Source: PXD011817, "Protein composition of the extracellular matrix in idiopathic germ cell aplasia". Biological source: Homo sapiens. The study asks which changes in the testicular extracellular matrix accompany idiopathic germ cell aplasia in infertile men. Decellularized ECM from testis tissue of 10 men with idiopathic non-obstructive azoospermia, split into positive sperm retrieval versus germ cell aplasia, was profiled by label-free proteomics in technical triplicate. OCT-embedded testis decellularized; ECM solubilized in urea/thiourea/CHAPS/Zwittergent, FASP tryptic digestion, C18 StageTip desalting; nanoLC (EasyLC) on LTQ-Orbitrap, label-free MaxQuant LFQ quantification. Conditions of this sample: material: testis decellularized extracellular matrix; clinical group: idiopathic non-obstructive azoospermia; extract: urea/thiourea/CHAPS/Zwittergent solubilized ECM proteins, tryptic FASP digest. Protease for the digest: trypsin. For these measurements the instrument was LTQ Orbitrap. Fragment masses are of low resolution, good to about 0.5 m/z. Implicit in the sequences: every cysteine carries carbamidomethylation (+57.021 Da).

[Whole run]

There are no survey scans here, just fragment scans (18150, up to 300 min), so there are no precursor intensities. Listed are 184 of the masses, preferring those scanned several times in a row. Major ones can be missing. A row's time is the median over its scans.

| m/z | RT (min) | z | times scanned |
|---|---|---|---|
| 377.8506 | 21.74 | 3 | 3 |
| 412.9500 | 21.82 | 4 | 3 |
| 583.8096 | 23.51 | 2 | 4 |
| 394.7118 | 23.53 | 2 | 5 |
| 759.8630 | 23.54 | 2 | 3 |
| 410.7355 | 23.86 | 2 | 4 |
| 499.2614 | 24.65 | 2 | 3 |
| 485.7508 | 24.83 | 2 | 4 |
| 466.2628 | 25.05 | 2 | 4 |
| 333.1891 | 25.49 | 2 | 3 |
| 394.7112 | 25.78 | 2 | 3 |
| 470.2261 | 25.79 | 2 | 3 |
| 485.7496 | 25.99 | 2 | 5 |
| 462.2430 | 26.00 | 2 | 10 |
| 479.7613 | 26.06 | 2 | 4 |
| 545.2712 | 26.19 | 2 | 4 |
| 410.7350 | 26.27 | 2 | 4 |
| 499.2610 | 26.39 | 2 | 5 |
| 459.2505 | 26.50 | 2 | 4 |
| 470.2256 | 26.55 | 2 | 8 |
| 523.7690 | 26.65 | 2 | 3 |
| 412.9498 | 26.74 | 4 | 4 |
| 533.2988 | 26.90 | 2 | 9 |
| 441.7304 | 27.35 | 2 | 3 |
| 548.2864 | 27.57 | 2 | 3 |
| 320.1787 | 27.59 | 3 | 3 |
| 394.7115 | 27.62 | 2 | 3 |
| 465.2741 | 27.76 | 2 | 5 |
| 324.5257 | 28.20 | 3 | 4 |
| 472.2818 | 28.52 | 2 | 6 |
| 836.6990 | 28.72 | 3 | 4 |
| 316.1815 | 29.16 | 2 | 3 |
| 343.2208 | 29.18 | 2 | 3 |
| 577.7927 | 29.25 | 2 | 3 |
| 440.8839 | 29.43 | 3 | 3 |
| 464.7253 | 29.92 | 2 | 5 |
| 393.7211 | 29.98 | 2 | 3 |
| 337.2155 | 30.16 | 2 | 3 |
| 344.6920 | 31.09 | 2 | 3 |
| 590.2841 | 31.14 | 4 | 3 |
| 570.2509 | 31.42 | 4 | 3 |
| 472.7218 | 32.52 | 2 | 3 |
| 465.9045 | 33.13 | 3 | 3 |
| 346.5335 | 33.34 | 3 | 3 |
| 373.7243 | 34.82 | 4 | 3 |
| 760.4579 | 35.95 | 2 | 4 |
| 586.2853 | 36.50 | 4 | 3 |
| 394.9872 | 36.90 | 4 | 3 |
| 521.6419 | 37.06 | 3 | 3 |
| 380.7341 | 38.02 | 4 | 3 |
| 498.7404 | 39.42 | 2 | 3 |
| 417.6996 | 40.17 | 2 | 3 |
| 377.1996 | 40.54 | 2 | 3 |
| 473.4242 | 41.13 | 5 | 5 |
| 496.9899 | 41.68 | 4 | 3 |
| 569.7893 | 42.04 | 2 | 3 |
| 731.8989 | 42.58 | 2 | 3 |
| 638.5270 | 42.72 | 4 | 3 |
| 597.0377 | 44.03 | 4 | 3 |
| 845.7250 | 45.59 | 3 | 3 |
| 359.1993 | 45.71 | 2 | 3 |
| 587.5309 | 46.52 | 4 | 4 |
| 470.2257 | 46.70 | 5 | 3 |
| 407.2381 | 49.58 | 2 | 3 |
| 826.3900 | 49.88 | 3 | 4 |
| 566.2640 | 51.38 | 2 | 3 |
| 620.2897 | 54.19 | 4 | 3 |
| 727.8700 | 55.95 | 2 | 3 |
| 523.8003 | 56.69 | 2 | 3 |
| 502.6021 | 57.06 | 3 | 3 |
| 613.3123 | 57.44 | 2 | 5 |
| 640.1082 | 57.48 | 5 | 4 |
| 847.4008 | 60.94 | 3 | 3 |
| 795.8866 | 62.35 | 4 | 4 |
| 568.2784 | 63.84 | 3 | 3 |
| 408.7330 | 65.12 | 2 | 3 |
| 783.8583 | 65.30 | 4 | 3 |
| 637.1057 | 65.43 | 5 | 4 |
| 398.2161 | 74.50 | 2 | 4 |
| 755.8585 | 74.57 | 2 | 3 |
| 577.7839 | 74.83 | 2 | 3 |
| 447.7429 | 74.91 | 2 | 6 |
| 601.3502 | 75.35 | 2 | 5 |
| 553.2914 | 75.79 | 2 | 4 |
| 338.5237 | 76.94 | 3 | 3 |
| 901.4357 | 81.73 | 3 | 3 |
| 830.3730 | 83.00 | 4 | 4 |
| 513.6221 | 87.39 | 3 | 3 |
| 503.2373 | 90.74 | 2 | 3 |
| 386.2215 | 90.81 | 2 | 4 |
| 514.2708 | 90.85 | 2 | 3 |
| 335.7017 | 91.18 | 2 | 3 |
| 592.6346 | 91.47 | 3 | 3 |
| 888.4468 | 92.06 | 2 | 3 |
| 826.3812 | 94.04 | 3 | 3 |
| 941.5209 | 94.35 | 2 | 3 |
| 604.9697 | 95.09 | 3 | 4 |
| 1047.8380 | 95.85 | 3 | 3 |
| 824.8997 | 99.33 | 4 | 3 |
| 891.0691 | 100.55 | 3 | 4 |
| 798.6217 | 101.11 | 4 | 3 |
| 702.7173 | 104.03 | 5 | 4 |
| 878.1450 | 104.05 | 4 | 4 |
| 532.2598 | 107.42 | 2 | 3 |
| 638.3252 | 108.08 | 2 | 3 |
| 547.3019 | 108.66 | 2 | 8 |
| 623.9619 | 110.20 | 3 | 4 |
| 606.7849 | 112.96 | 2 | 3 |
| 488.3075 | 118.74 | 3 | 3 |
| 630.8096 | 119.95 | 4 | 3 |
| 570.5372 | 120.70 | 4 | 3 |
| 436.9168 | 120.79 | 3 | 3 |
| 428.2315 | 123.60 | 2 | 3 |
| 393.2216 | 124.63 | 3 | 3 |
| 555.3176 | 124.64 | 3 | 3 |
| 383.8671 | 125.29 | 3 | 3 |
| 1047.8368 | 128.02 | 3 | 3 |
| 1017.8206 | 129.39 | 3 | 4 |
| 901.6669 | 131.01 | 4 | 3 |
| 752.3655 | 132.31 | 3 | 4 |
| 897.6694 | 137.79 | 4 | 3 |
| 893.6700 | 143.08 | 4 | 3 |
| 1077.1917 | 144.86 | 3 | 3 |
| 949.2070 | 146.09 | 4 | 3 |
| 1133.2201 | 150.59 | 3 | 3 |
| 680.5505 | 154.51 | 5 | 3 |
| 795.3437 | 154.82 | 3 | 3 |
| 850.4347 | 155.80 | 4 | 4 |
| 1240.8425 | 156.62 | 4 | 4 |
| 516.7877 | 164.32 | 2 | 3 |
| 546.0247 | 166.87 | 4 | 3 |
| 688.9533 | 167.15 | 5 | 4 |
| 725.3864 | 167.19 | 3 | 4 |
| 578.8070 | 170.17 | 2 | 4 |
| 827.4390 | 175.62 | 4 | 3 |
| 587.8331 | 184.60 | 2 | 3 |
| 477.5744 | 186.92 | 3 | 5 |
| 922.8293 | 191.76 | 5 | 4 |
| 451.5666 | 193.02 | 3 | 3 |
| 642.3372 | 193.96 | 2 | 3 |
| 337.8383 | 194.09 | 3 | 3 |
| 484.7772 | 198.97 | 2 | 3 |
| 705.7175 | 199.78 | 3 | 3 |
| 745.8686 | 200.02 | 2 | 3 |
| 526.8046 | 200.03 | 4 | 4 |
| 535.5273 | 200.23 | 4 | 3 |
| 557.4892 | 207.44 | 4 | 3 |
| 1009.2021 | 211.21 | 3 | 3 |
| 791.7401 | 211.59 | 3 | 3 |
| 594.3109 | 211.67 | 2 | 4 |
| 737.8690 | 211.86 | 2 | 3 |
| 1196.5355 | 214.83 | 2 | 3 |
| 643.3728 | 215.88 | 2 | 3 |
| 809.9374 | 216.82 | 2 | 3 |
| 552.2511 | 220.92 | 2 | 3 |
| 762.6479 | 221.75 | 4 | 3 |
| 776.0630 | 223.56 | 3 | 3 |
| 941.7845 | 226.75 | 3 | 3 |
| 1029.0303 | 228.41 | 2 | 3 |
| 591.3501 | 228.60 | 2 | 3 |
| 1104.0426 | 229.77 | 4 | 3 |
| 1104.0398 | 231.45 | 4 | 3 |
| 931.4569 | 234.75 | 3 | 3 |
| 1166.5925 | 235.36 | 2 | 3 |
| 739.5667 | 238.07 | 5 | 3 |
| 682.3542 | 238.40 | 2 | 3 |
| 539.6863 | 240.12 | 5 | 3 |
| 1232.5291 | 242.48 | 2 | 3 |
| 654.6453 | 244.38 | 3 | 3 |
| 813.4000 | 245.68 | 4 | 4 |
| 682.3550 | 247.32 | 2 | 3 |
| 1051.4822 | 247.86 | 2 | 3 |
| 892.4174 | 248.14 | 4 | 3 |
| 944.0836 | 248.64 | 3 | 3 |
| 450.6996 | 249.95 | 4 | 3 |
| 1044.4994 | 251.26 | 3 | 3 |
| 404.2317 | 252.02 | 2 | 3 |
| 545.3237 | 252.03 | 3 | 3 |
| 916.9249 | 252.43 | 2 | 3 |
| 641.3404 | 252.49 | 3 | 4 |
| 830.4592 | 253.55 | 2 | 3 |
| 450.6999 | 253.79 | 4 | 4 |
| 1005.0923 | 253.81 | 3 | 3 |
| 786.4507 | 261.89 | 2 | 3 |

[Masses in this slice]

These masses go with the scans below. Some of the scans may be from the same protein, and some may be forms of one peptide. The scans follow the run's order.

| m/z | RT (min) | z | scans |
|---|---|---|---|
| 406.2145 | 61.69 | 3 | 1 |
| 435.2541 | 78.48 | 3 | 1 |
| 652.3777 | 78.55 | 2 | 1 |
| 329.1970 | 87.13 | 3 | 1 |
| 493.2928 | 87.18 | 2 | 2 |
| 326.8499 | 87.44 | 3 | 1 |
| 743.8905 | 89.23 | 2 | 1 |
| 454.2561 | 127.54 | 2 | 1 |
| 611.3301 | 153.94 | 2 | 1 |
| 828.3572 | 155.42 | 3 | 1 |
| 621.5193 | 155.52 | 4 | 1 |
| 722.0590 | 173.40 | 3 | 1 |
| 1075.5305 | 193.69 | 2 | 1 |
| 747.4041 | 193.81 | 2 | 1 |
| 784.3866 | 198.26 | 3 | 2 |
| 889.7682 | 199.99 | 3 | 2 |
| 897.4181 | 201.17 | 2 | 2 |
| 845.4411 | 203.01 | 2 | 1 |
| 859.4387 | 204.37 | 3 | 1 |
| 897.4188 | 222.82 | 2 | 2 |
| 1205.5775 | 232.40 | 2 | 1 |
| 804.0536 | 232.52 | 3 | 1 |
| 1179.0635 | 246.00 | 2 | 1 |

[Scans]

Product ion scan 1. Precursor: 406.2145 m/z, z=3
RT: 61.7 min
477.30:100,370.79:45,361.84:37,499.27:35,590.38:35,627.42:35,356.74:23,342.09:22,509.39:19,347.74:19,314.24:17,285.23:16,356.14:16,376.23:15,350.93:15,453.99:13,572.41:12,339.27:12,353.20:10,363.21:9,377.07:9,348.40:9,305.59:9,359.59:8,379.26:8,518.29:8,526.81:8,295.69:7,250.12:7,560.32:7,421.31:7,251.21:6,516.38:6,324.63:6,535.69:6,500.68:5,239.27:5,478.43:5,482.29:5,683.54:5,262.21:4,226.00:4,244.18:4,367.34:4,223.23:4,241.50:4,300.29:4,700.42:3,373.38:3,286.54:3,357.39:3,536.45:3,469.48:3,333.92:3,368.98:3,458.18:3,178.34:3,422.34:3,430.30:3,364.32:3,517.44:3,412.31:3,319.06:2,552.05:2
Fragment annotation: 262.21 = y2, 376.23 = y3, 477.30 = y4, 590.38 = y5, 295.69 = y5 2+, 285.23 = b2, 499.27 = b4, 627.42 = b5, 314.24 = b5 2+, 370.79 = b6 2+, 421.31 = b7 2+, 244.18 = y2-H2O, 572.41 = y5-H2O, 350.93 = y6-H2O 2+, 482.29 = b4-NH3, 361.84 = b6-H2O 2+, 526.81 = b9-H2O 2+
Ranking:
1) RQVDQLTNDK 99%
From: Vimentin (VIM, P08670)

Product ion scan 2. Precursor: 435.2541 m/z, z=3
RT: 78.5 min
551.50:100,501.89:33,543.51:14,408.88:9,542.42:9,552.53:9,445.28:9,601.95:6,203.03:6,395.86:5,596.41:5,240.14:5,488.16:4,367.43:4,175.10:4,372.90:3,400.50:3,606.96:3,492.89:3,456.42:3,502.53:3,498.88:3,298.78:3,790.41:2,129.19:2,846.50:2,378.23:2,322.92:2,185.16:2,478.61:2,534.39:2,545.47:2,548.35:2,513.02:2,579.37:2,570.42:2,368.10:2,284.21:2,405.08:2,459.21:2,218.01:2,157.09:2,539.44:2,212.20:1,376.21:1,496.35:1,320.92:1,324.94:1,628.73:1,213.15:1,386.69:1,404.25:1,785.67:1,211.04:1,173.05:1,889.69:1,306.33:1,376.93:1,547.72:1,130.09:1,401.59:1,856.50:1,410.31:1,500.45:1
Fragment annotation: 596.41 = y5, 298.78 = y5 2+, 367.43 = y6 2+, 790.41 = y7, 445.28 = y8 2+, 501.89 = y9 2+, 551.50 = y10 2+, 601.95 = y11 2+, 203.03 = b2, 542.42 = y10-H2O 2+, 185.16 = b2-H2O, 175.10 = a2
Ranking:
1) TTVIVGHHQLAK 90%
From: Steroid 17-alpha-hydroxylase/17,20 lyase (CYP17A1, P05093)

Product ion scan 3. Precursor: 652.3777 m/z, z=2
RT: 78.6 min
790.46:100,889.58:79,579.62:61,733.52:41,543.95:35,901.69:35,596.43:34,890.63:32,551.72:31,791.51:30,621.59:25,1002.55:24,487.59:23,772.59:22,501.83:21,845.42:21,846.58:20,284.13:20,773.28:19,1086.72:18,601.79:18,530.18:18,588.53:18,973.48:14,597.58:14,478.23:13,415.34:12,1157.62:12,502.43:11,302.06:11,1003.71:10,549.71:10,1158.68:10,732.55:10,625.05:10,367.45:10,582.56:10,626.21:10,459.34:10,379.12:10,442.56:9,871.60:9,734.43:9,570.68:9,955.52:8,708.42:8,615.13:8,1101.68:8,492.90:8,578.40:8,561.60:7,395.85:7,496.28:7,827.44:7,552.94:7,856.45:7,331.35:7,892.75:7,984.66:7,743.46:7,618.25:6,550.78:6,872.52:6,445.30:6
The same neutral mass as scan 2, in a different charge state and at about the same time. Recurring here: that scan's y5, y6 2+, y7, y8 2+, y9 2+ and y10 2+.
Fragment annotation: 331.35 = y3, 459.34 = y4, 596.43 = y5, 733.52 = y6, 367.45 = y6 2+, 790.46 = y7, 395.85 = y7 2+, 889.58 = y8, 445.30 = y8 2+, 1002.55 = y9, 501.83 = y9 2+, 1101.68 = y10, 551.72 = y10 2+, 302.06 = b3, 415.34 = b4, 708.42 = b7, 845.42 = b8, 973.48 = b9, 1086.72 = b10, 543.95 = b10 2+, 1157.62 = b11, 579.62 = b11 2+, 578.40 = y5-H2O, 984.66 = y9-H2O, 284.13 = b3-H2O, 496.28 = b5-H2O, 827.44 = b8-H2O, 955.52 = b9-H2O, 597.58 = y5 13C, 734.43 = y6 13C, 791.51 = y7 13C, 890.63 = y8 13C, 1003.71 = y9 13C, 1158.68 = b11 13C
Ranking:
1) TTVIVGHHQLAK 99%
From: Steroid 17-alpha-hydroxylase/17,20 lyase (CYP17A1, P05093)

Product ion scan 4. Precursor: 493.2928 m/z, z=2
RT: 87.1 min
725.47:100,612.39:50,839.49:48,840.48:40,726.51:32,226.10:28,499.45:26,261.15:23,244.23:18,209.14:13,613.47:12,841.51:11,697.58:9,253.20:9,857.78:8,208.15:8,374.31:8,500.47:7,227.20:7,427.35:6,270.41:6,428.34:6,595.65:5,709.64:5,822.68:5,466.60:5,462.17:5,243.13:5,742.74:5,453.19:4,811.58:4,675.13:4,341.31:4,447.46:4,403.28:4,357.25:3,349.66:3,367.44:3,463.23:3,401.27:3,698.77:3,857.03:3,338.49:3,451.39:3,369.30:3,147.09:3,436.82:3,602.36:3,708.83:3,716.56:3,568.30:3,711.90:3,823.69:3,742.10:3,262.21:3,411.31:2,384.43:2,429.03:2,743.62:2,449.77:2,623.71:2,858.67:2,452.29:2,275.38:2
Fragment annotation: 147.09 = y1, 261.15 = y2, 374.31 = y3, 602.36 = y5, 499.45 = b4, 612.39 = b5, 725.47 = b6, 839.49 = b7, 357.25 = y3-NH3, 253.20 = b2-NH3, 244.23 = y4 2+ or y2-NH3, 500.47 = b4 13C, 613.47 = b5 13C, 726.51 = b6 13C
Ranking:
1) IRNDLLNK 90%
From: Steroid 17-alpha-hydroxylase/17,20 lyase (CYP17A1, P05093)

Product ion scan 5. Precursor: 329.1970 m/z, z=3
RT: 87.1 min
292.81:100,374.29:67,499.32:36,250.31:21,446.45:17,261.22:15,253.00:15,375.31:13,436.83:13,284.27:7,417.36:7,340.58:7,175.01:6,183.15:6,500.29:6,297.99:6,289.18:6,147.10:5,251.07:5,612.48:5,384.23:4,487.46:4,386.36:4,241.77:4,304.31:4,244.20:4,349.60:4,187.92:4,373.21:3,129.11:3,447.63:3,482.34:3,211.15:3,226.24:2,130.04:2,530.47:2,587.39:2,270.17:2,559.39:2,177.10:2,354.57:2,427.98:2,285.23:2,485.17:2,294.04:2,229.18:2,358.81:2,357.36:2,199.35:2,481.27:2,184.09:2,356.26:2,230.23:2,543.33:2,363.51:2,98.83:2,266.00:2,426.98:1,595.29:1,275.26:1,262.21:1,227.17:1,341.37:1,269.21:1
The same neutral mass as scan 4, in a different charge state and at about the same time. The peaks in common include scan 4's b4, b5, y1, y2 and y3.
Fragment annotation: 147.10 = y1, 261.22 = y2, 374.29 = y3, 487.46 = y4, 436.83 = y7 2+, 270.17 = b2, 384.23 = b3, 499.32 = b4, 250.31 = b4 2+, 612.48 = b5, 292.81 = y5-H2O 2+, 375.31 = y3 13C, 500.29 = b4 13C
Ranking:
1) IRNDLLNK 90%
From: Steroid 17-alpha-hydroxylase/17,20 lyase (CYP17A1, P05093)

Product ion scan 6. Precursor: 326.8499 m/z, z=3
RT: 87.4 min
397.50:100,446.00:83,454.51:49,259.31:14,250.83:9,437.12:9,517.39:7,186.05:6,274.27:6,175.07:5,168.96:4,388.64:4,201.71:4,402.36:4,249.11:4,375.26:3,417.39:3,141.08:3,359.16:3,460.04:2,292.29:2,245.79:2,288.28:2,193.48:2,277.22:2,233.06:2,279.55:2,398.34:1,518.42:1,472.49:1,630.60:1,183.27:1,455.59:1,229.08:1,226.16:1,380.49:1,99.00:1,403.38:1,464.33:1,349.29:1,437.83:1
Fragment annotation: 274.27 = y2, 402.36 = y3, 201.71 = y3 2+, 517.39 = y4, 259.31 = y4 2+, 397.50 = y6 2+, 454.51 = y7 2+, 186.05 = b2, 403.38 = y3 13C, 518.42 = y4 13C
Ranking:
1) ANYIDKVR 85%
From: Vimentin (VIM, P08670) (or a close relative)

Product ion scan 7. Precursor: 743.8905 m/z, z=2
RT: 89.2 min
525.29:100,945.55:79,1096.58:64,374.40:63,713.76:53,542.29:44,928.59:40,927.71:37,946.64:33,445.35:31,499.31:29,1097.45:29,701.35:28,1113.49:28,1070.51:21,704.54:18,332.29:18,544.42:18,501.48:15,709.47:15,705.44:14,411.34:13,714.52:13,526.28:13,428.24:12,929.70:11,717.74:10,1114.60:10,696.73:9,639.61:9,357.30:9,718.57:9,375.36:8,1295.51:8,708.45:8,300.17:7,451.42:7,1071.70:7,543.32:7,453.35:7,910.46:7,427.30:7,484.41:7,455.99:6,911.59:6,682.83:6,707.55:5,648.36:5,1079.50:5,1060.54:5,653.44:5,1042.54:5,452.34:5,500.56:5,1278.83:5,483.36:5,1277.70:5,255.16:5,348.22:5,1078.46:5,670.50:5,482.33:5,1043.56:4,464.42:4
Fragment annotation: 374.40 = y3, 704.54 = y6, 945.55 = y8, 1060.54 = y9, 427.30 = b3, 542.29 = b4, 670.50 = b5, 1113.49 = b9, 357.30 = y3-NH3, 1042.54 = y9-H2O, 525.29 = b4-NH3, 653.44 = b5-NH3, 1096.58 = b9-NH3, 1295.51 = b11-NH3, 300.17 = a2, 375.36 = y3 13C, 526.28 = b4-NH3 13C, 543.32 = b4 13C, 946.64 = y8 13C, 1097.45 = b9-NH3 13C, 1114.60 = b9 13C
Ranking:
1) (carb)-RQVDQLTNDKAR 50%
From: Vimentin (VIM, P08670), if the peptide is right

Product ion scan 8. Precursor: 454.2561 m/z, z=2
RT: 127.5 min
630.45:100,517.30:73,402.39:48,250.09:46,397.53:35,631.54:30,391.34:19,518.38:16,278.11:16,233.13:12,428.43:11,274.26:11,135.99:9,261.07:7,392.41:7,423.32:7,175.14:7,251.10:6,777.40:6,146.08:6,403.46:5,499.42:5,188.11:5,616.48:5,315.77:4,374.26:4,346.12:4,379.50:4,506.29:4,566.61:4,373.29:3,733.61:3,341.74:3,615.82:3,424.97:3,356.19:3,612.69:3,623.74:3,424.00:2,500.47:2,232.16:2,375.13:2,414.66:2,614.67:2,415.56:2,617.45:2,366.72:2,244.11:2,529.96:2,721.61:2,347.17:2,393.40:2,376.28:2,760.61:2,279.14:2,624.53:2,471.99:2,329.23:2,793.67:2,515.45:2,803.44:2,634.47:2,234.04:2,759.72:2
Relative to scan 6, this peptide measures about 71.03 Da lighter. Shared peaks include that scan's y2, y3, y4 and y6 2+.
Fragment annotation: 175.14 = y1, 274.26 = y2, 402.39 = y3, 517.30 = y4, 630.45 = y5, 397.53 = y6 2+, 278.11 = b2, 391.34 = b3, 506.29 = b4, 733.61 = b6, 499.42 = y4-H2O, 261.07 = b2-NH3, 373.29 = b3-H2O, 374.26 = b3-NH3, 616.48 = b5-H2O, 250.09 = a2, 135.99 = Y immonium, 392.41 = b3 13C, 403.46 = y3 13C, 518.38 = y4 13C, 631.54 = y5 13C
Ranking:
1) NYIDKVR 95%
From: Vimentin (VIM, P08670) (or a close relative)

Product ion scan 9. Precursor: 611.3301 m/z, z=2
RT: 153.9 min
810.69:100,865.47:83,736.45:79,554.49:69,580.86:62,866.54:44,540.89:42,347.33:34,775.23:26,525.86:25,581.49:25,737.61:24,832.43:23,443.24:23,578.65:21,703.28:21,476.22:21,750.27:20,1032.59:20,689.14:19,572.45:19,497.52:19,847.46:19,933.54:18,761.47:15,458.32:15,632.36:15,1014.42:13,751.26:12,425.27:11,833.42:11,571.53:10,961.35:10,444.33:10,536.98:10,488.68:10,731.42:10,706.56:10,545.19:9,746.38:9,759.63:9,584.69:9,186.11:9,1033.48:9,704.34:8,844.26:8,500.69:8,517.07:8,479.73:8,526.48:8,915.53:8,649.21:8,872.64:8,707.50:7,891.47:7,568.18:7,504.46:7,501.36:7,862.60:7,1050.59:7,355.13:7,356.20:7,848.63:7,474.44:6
Fragment annotation: 347.33 = y3, 476.22 = y4, 736.45 = y6, 865.47 = y7, 497.52 = y8 2+, 1050.59 = y9, 525.86 = y9 2+, 554.49 = y10 2+, 746.38 = b7, 1032.59 = y9-H2O, 458.32 = y4-H2O or a5, 847.46 = y7-H2O or a8, 737.61 = y6 13C, 866.54 = y7 13C, 1033.48 = y9-H2O 13C
Ranking:
1) (carb)-AGGKEFLETVK 85%
From: Core histone macro-H2A.2 (MACROH2A2, Q9P0M6)

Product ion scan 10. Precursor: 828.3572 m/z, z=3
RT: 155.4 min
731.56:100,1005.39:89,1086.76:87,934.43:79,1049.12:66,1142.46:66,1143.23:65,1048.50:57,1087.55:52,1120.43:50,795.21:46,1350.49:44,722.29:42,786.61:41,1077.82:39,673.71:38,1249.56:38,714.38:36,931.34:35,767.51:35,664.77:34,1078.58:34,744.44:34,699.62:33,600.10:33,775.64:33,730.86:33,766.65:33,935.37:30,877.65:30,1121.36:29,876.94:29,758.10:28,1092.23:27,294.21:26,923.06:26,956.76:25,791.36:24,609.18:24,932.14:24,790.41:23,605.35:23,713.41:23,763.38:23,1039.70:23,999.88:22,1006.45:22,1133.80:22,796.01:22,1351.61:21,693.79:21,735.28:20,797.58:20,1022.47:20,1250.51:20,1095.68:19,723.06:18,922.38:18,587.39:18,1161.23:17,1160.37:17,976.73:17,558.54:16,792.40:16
Fragment annotation: 294.21 = y2, 714.38 = y5, 934.43 = y7, 1005.39 = y8, 1120.43 = y9, 1249.56 = y10, 1350.49 = y11, 744.44 = y12 2+, 931.34 = y15 2+, 999.88 = y16 2+, 1048.50 = y17 2+, 699.62 = y17 3+, 1092.23 = y18 2+, 1142.46 = y19 2+, 775.64 = b14 2+, 1095.68 = b19 2+, 735.28 = y12-H2O 2+, 922.38 = y15-H2O 2+, 605.35 = b6-NH3, 790.41 = b7-H2O, 791.36 = b7-NH3, 730.86 = b19 3+ or b13-H2O 2+, 792.40 = b7-NH3 13C, 935.37 = y7 13C, 1006.45 = y8 13C, 1121.36 = y9 13C, 1250.51 = y10 13C, 1351.61 = y11 13C
Ranking:
1) QATSPHWSTHTEDAGYCMEFK 99%
From: Somatomedin-B and thrombospondin type-1 domain-containing protein (SBSPON, Q8IVN8)

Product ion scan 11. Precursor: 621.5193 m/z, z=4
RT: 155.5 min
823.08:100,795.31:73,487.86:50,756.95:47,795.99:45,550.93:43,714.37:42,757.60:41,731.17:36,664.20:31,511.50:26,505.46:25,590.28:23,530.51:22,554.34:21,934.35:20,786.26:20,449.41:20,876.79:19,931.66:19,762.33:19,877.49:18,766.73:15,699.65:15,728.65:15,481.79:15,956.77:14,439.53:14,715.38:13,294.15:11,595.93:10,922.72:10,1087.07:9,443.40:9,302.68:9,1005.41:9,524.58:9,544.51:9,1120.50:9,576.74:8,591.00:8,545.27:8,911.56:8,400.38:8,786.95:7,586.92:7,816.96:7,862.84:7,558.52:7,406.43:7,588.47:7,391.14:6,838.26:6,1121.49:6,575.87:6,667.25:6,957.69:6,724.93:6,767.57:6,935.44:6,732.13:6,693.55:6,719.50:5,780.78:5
Same neutral mass as scan 10, at another charge and at about the same time. Recurring here: scan 10's y2, y5, y7, y8, y9, y15 2+ and y17 3+.
Fragment annotation: 294.15 = y2, 554.34 = y4, 714.37 = y5, 934.35 = y7, 1005.41 = y8, 1120.50 = y9, 795.31 = y13 2+, 838.26 = y14 2+, 931.66 = y15 2+, 699.65 = y17 3+, 728.65 = y18 3+, 762.33 = y19 3+, 439.53 = y6 2+ or b8-H2O 2+, 530.51 = y13 3+ or b15-H2O 3+, 877.49 = y6 or b8-H2O, 715.38 = y5 13C, 935.44 = y7 13C, 1121.49 = y9 13C
Ranking:
1) QATSPHWSTHTEDAGYCMEFK 99%
From: Somatomedin-B and thrombospondin type-1 domain-containing protein (SBSPON, Q8IVN8)

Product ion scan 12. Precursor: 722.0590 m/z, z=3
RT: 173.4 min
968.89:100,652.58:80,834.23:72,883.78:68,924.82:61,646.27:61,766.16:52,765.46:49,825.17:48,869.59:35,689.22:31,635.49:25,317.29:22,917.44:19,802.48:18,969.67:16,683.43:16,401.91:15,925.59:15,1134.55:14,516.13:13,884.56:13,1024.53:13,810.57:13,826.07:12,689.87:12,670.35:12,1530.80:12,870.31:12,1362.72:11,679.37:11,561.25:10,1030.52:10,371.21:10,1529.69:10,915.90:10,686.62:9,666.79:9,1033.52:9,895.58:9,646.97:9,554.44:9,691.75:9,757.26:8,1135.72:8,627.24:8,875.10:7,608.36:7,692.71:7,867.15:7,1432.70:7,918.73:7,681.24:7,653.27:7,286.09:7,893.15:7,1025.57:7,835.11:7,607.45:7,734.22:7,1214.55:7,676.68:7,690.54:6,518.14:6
Fragment annotation: 317.29 = y3, 561.25 = y5, 802.48 = y7, 401.91 = y7 2+, 917.44 = y8, 1030.52 = y9, 516.13 = y9 2+, 666.79 = y12 2+, 1432.70 = y13, 1529.69 = y14, 765.46 = y14 2+, 834.23 = y15 2+, 883.78 = y16 2+, 627.24 = y17 3+, 968.89 = y18 2+, 646.27 = y18 3+, 1033.52 = y19 2+, 286.09 = b3, 635.49 = b6, 1134.55 = b11, 1362.72 = b13, 867.15 = b16 2+, 924.82 = b17 2+, 825.17 = y15-H2O 2+, 371.21 = a4, 689.22 = y6 or y19 3+, 1135.72 = b11 13C
Ranking:
1) VEGIVHPTTAEIDLKEDIGK 99%
From: Core histone macro-H2A.2 (MACROH2A2, Q9P0M6)

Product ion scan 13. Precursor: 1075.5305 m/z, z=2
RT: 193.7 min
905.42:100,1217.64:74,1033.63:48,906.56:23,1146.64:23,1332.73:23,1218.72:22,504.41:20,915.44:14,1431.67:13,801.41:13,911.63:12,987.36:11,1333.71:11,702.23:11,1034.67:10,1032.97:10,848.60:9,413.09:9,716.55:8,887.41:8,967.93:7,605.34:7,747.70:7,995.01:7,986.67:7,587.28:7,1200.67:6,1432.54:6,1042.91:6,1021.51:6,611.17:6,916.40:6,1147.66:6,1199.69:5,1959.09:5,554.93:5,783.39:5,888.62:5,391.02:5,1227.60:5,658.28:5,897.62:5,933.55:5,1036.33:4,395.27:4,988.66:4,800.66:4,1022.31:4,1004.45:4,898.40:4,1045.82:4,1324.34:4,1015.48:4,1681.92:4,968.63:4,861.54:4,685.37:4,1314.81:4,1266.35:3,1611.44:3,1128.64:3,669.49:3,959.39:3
Fragment annotation: 504.41 = y4, 848.60 = y7, 905.42 = y8, 1033.63 = y9, 1146.64 = y10, 1217.64 = y11, 1332.73 = y12, 1431.67 = y13, 716.55 = y13 2+, 911.63 = y16 2+, 967.93 = y17 2+, 933.55 = b8, 1004.45 = b9, 887.41 = y8-H2O, 1015.48 = y9-H2O, 1128.64 = y10-H2O, 1199.69 = y11-H2O, 1200.67 = y11-NH3, 1314.81 = y12-H2O, 413.09 = b4-NH3, 702.23 = b6-NH3, 801.41 = b7-NH3, 915.44 = b8-H2O, 986.67 = b9-H2O, 987.36 = b9-NH3, 1227.60 = b11-H2O, 1959.09 = b18-NH3, 906.56 = y8 13C, 1034.67 = y9 13C, 1147.66 = y10 13C, 1218.72 = y11 13C, 1333.71 = y12 13C, 1432.54 = y13 13C
Ranking:
1) QSLTCEVDALKGTNESLER 99%
From: Vimentin (VIM, P08670)

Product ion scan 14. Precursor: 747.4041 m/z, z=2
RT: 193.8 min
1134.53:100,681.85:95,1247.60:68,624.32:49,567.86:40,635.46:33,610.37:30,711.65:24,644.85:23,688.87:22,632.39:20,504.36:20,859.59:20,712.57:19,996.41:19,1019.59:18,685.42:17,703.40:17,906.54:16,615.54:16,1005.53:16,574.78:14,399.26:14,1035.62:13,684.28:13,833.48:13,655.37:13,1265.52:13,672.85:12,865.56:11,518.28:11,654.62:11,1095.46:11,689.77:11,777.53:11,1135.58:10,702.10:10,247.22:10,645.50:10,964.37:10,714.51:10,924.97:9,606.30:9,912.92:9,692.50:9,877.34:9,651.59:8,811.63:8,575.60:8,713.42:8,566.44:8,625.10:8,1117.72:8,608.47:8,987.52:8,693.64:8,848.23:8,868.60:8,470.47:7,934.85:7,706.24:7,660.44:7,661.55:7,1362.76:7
Against scan 12, this peptide measures about 670.36 Da lighter. The peaks in common include that scan's b6, b11 and b13. Moved by the same mass: that scan's y8 to 247.22 (y2 here), y14 to 859.59 (y8 here).
Fragment annotation: 247.22 = y2, 859.59 = y8, 996.41 = y9, 1095.46 = y10, 1265.52 = y12, 399.26 = b4, 635.46 = b6, 833.48 = b8, 1005.53 = b10, 1134.53 = b11, 567.86 = b11 2+, 1247.60 = b12, 1362.76 = b13, 681.85 = b13 2+, 714.51 = b7-H2O, 987.52 = b10-H2O, 470.47 = a5, 624.32 = b12 2+ or y12-H2O 2+, 1135.58 = b11 13C
Ranking:
1) VEGIVHPTTAEIDL 99%
From: Core histone macro-H2A.2 (MACROH2A2, Q9P0M6)

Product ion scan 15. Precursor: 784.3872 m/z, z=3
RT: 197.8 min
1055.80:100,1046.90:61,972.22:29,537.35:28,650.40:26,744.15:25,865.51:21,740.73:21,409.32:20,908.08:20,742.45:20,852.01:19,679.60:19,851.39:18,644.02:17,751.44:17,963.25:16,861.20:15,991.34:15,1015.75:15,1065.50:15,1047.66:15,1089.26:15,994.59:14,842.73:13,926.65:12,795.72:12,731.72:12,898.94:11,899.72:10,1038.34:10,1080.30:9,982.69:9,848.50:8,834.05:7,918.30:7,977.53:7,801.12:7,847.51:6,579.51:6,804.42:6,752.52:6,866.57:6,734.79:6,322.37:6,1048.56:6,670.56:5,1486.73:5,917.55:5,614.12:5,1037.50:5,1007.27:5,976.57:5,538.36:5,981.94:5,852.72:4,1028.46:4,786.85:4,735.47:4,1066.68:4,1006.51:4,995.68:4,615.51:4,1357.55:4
Fragment annotation: 322.37 = y2, 409.32 = y3, 537.35 = y4, 650.40 = y5, 751.44 = y6, 865.51 = y7, 994.59 = y8, 1065.50 = y9, 804.42 = y13 2+, 861.20 = y14 2+, 926.65 = y15 2+, 991.34 = y16 2+, 1055.80 = y17 2+, 1028.46 = b8, 579.51 = b9 2+, 644.02 = b10 2+, 1357.55 = b11, 679.60 = b11 2+, 1486.73 = b12, 744.15 = b12 2+, 801.12 = b13 2+, 851.39 = b14 2+, 908.08 = b15 2+, 972.22 = b16 2+, 1015.75 = b17 2+, 1089.26 = b18 2+, 847.51 = y7-H2O, 848.50 = y7-NH3, 976.57 = y8-H2O, 977.53 = y8-NH3, 917.55 = y15-H2O 2+, 898.94 = b15-H2O 2+, 1006.51 = b17-H2O 2+, 740.73 = y12 2+ or y18-H2O 3+, 1046.90 = y17-H2O 2+ or y17-NH3 2+, 538.36 = y4 13C, 752.52 = y6 13C, 866.57 = y7 13C, 995.68 = y8 13C, 1066.68 = y9 13C
Ranking:
1) LQEEMLQREEAENTLQSFR 99%
From: Vimentin (VIM, P08670)

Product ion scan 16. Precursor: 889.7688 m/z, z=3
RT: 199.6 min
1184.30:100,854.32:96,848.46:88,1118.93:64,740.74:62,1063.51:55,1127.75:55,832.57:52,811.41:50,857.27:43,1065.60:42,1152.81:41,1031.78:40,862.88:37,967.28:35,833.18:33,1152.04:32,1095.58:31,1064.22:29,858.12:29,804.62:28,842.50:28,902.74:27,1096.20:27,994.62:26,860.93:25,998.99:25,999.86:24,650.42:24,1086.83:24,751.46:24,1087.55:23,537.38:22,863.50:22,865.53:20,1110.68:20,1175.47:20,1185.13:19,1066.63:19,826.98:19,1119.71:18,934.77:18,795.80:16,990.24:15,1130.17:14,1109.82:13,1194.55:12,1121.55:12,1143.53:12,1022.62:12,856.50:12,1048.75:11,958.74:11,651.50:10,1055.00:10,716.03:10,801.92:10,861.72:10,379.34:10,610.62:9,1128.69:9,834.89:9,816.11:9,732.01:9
Compared with scan 15, this peptide measures about 316.14 Da heavier. The peaks in common include that scan's y4, y5, y6, y7, y8, y9, y13 2+ and y14 2+. Shifted by that mass, divided by the ion's charge: that scan's b10 2+ to 801.92 (b12 2+ here), b16 2+ to 1130.17 (b18 2+ here).
Fragment annotation: 537.38 = y4, 650.42 = y5, 751.46 = y6, 865.53 = y7, 994.62 = y8, 1065.60 = y9, 1194.55 = y10, 740.74 = y12 2+, 804.62 = y13 2+, 860.93 = y14 2+, 934.77 = y15 2+, 998.99 = y16 2+, 1063.51 = y17 2+, 1127.75 = y18 2+, 1184.30 = y19 2+, 832.57 = y20 3+, 801.92 = b12 2+, 1130.17 = b18 2+, 651.50 = y5 13C, 1066.63 = y9 13C
Ranking:
1) (carb)-EKLQEEM(ox)LQREEAENTLQSFR 60%
2) EK(carb)LQEEM(ox)LQREEAENTLQSFR 20%
Same sequence; the site is what is uncertain.
From: Vimentin (VIM, P08670), if the peptide is right

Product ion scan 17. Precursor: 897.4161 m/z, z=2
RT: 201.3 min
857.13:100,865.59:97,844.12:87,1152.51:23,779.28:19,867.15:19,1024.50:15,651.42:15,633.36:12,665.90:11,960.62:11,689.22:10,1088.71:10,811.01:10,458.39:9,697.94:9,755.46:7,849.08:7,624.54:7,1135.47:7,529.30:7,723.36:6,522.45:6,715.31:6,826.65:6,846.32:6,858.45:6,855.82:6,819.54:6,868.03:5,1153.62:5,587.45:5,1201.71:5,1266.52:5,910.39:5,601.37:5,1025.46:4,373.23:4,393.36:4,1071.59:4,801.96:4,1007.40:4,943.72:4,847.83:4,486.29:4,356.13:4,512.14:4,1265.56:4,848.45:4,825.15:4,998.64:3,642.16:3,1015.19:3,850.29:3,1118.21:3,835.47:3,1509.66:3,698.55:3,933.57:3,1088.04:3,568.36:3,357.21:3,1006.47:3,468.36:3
Fragment annotation: 393.36 = y3, 522.45 = y4, 651.42 = y5, 779.28 = y6, 910.39 = y7, 1024.50 = y8, 1152.51 = y9, 1265.56 = y10, 697.94 = y11 2+, 1509.66 = y12, 755.46 = y12 2+, 819.54 = y13 2+, 529.30 = b4, 1006.47 = y8-H2O, 1007.40 = y8-NH3, 1135.47 = y9-NH3, 512.14 = b4-NH3, 633.36 = y5-H2O or y10 2+, 1025.46 = y8 13C, 1153.62 = y9 13C
Ranking:
1) (carb)-LQDEIQNMKEEM(ox)AR 85%
From: Vimentin (VIM, P08670)

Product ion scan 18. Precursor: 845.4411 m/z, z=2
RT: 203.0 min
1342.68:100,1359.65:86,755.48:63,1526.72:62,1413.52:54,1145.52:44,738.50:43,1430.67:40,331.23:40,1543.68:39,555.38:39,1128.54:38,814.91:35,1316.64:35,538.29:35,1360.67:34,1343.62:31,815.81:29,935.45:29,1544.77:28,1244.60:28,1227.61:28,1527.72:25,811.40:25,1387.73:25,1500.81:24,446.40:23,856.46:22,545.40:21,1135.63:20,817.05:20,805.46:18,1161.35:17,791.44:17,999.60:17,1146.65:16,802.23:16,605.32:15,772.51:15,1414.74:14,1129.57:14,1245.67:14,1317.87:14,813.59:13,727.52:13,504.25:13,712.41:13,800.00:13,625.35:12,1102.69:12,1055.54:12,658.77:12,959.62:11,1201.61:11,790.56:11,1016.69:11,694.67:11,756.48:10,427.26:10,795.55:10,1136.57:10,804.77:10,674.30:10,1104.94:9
Fragment annotation: 331.23 = y3, 446.40 = y4, 545.40 = y5, 674.30 = y6, 935.45 = y8, 1135.63 = y10, 427.26 = b3, 555.38 = b4, 755.48 = b6, 856.46 = b7, 1145.52 = b9, 1244.60 = b10, 1359.65 = b11, 1430.67 = b12, 1543.68 = b13, 772.51 = b13 2+, 538.29 = b4-NH3, 625.35 = b5-NH3, 1128.54 = b9-NH3, 1227.61 = b10-NH3, 1526.72 = b13-NH3, 727.52 = a6, 756.48 = b6 13C, 1129.57 = b9-NH3 13C, 1136.57 = y10 13C, 1146.65 = b9 13C, 1245.67 = b10 13C, 1360.67 = b11 13C, 1527.72 = b13-NH3 13C, 1544.77 = b13 13C
Ranking:
1) (carb)-RQVQSLTCEVDALK 70%
From: Vimentin (VIM, P08670), if the peptide is right

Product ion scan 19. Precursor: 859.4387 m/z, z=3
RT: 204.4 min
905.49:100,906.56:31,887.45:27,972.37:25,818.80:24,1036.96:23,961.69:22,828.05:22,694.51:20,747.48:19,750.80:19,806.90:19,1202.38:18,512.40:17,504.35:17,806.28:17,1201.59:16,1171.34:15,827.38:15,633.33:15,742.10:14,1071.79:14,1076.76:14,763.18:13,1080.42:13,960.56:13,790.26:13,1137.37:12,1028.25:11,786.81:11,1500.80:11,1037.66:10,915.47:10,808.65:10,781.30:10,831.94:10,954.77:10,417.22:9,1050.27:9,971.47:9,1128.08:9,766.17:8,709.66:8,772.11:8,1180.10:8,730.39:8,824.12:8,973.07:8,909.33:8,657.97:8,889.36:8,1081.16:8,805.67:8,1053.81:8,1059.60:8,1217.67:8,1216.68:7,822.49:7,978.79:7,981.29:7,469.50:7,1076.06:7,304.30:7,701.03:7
Fragment annotation: 304.30 = y2, 417.22 = y3, 504.35 = y4, 633.33 = y5, 747.48 = y6, 905.49 = y8, 1076.76 = y9, 512.40 = b4, 1500.80 = b13, 750.80 = b13 2+, 915.47 = b16 2+, 972.37 = b17 2+, 1036.96 = b18 2+, 1080.42 = b19 2+, 1137.37 = b20 2+, 730.39 = y6-NH3, 887.45 = y8-H2O, 1059.60 = y9-NH3, 742.10 = b13-H2O 2+, 1028.25 = b18-H2O 2+, 1071.79 = b19-H2O 2+, 1128.08 = b20-H2O 2+, 694.51 = b12 2+ or b6-H2O, 1201.59 = b10 or b21 2+, 906.56 = y8 13C
Ranking:
1) RQVQSLTCEVDALK(carb)GTNESLER 90%
From: Vimentin (VIM, P08670)

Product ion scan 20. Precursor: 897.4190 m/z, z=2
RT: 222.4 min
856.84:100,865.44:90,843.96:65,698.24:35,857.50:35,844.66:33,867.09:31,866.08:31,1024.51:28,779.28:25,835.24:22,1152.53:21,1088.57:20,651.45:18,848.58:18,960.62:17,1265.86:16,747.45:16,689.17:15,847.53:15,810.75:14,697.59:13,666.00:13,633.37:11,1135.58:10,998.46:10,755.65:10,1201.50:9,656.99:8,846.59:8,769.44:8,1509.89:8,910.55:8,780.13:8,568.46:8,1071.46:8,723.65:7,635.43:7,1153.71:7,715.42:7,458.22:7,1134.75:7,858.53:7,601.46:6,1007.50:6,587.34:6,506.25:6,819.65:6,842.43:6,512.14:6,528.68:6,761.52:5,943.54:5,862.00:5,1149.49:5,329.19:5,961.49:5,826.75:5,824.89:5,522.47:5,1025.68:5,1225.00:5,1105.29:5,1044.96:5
The same precursor as scan 17, but 21 min later. Shared peaks include that scan's y7, y8, y9, y10, y11 2+, y12, y12 2+ and y13 2+.
Fragment annotation: 522.47 = y4, 651.45 = y5, 779.28 = y6, 910.55 = y7, 1024.51 = y8, 1152.53 = y9, 1265.86 = y10, 698.24 = y11 2+, 1509.89 = y12, 755.65 = y12 2+, 819.65 = y13 2+, 761.52 = y6-H2O, 1007.50 = y8-NH3, 1134.75 = y9-H2O, 1135.58 = y9-NH3, 512.14 = b4-NH3, 998.46 = b8-NH3, 633.37 = y10 2+ or y5-H2O, 780.13 = y6 13C, 1025.68 = y8 13C, 1153.71 = y9 13C
Ranking:
1) (carb)-LQDEIQNMKEEM(ox)AR 80%
From: Vimentin (VIM, P08670), if the peptide is right

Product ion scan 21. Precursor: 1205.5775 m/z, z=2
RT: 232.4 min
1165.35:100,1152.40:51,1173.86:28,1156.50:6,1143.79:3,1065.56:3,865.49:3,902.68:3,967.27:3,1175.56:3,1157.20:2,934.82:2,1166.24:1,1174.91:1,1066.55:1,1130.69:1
Fragment annotation: 865.49 = y7, 1065.56 = y9, 1066.55 = y9 13C
Ranking:
1) (carb)-LQEEM(ox)LQREEAENTLQSFR 35%
From: Vimentin (VIM, P08670), if the peptide is right

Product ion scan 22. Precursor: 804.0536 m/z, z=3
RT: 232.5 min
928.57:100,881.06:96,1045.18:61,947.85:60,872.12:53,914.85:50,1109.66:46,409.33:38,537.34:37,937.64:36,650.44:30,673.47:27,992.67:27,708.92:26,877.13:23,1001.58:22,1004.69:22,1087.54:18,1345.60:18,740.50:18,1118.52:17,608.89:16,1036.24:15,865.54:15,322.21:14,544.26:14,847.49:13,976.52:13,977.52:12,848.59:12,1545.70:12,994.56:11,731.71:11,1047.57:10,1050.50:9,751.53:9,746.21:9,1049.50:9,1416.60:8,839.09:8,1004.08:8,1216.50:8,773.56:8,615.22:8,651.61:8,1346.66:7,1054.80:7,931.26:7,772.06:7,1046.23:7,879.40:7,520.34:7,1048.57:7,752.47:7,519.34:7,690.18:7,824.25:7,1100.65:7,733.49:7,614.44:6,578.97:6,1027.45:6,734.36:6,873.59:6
Compared with scan 15, this peptide measures about 59.00 Da heavier. Shared peaks include scan 15's y2, y3, y4, y5, y6, y7 and y8. Shifted by that mass, divided by the ion's charge: scan 15's b8 to 1087.54, b9 2+ to 608.89, b10 2+ to 673.47, b11 to 1416.60, b11 2+ to 708.92.
Fragment annotation: 322.21 = y2, 409.33 = y3, 537.34 = y4, 650.44 = y5, 751.53 = y6, 865.54 = y7, 994.56 = y8, 740.50 = y12 2+, 1087.54 = b8, 544.26 = b8 2+, 1216.50 = b9, 608.89 = b9 2+, 1345.60 = b10, 673.47 = b10 2+, 1416.60 = b11, 708.92 = b11 2+, 1545.70 = b12, 773.56 = b12 2+, 881.06 = b14 2+, 937.64 = b15 2+, 1001.58 = b16 2+, 1045.18 = b17 2+, 1118.52 = b18 2+, 519.34 = y4-H2O, 520.34 = y4-NH3, 733.49 = y6-H2O, 847.49 = y7-H2O, 976.52 = y8-H2O, 1047.57 = y9-H2O, 872.12 = b14-H2O 2+, 928.57 = b15-H2O 2+, 992.67 = b16-H2O 2+, 1036.24 = b17-H2O 2+, 1109.66 = b18-H2O 2+, 651.61 = y5 13C, 1346.66 = b10 13C
Ranking:
1) (carb)-LQEEM(ox)LQREEAENTLQSFR 85%
From: Vimentin (VIM, P08670)

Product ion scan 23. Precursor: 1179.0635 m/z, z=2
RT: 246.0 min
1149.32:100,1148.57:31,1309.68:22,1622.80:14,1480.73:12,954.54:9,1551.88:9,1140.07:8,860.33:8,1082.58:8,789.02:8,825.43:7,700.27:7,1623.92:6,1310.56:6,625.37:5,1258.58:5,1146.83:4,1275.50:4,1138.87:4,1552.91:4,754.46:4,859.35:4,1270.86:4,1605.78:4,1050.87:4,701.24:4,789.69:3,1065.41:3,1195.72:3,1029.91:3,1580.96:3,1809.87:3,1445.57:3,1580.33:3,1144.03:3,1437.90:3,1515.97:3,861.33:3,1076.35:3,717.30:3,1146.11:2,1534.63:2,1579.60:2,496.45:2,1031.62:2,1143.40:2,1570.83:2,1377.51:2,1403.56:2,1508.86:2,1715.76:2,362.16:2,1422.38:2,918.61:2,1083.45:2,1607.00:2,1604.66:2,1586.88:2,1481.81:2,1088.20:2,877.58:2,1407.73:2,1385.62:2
Fragment annotation: 496.45 = y3, 625.37 = y4, 754.46 = y5, 825.43 = y6, 954.54 = y7, 1082.58 = y8, 1195.72 = y9, 1309.68 = y10, 1480.73 = y11, 1551.88 = y12, 1622.80 = y13, 1605.78 = y13-NH3, 717.30 = b6-H2O, 859.35 = b8-H2O, 860.33 = b8-NH3, 1031.62 = b9-NH3, 1258.58 = b11-NH3, 1586.88 = b14-NH3, 1715.76 = b15-NH3, 861.33 = b8-NH3 13C, 1083.45 = y8 13C, 1310.56 = y10 13C, 1481.81 = y11 13C, 1552.91 = y12 13C, 1623.92 = y13 13C
Ranking:
1) QQYESVAAK(carb)NLQEAEEWYK 90%
From: Vimentin (VIM, P08670)

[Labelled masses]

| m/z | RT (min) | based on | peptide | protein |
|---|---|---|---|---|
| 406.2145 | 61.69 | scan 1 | RQVDQLTNDK | VIM |
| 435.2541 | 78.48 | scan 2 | TTVIVGHHQLAK | CYP17A1 |
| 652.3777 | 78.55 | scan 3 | TTVIVGHHQLAK | CYP17A1 |
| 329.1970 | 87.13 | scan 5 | IRNDLLNK | CYP17A1 |
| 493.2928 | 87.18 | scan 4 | IRNDLLNK | CYP17A1 |
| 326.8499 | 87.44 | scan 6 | ANYIDKVR | VIM (or a close relative) |
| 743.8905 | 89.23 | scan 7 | (carb)-RQVDQLTNDKAR (uncertain) | VIM, if the peptide is right |
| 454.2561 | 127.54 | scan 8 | NYIDKVR | VIM (or a close relative) |
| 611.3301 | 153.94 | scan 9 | (carb)-AGGKEFLETVK | MACROH2A2 |
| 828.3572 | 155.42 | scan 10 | QATSPHWSTHTEDAGYCMEFK | SBSPON |
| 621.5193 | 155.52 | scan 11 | QATSPHWSTHTEDAGYCMEFK | SBSPON |
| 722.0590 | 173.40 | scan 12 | VEGIVHPTTAEIDLKEDIGK | MACROH2A2 |
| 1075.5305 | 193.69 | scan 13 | QSLTCEVDALKGTNESLER | VIM |
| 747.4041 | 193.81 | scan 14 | VEGIVHPTTAEIDL | MACROH2A2 |
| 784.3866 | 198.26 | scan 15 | LQEEMLQREEAENTLQSFR | VIM |
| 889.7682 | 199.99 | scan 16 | (carb)-EKLQEEM(ox)LQREEAENTLQSFR (uncertain) | VIM, if the peptide is right |
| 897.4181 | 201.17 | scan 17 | (carb)-LQDEIQNMKEEM(ox)AR | VIM |
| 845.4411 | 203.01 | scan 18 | (carb)-RQVQSLTCEVDALK (uncertain) | VIM, if the peptide is right |
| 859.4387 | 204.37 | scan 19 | RQVQSLTCEVDALK(carb)GTNESLER | VIM |
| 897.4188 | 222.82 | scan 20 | (carb)-LQDEIQNMKEEM(ox)AR (uncertain) | VIM, if the peptide is right |
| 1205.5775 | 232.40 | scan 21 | (carb)-LQEEM(ox)LQREEAENTLQSFR (only a guess) | VIM, if the peptide is right |
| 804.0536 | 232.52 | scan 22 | (carb)-LQEEM(ox)LQREEAENTLQSFR | VIM |
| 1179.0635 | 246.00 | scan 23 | QQYESVAAK(carb)NLQEAEEWYK | VIM |

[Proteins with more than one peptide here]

- Scans 1, 6, 8, 13, 15, 17, 19, 22 and 23: 8 peptides of Vimentin (VIM, P08670). These scans cover residues 115-122, 159-168, 189-207, 274-292, 321-342 and 365-378 of its 466 residues. 2 of the peptides could also come from a close relative. Scans 7, 16, 18, 20 and 21 may belong here too.
- Scans 2, 3, 4 and 5: 2 peptides of Steroid 17-alpha-hydroxylase/17,20 lyase (CYP17A1, P05093). These scans cover residues 72-83 and 238-245 of its 508 residues.
- Scans 9, 12 and 14: 3 peptides of Core histone macro-H2A.2 (MACROH2A2, Q9P0M6). These scans cover residues 212-231 and 236-246 of its 372 residues.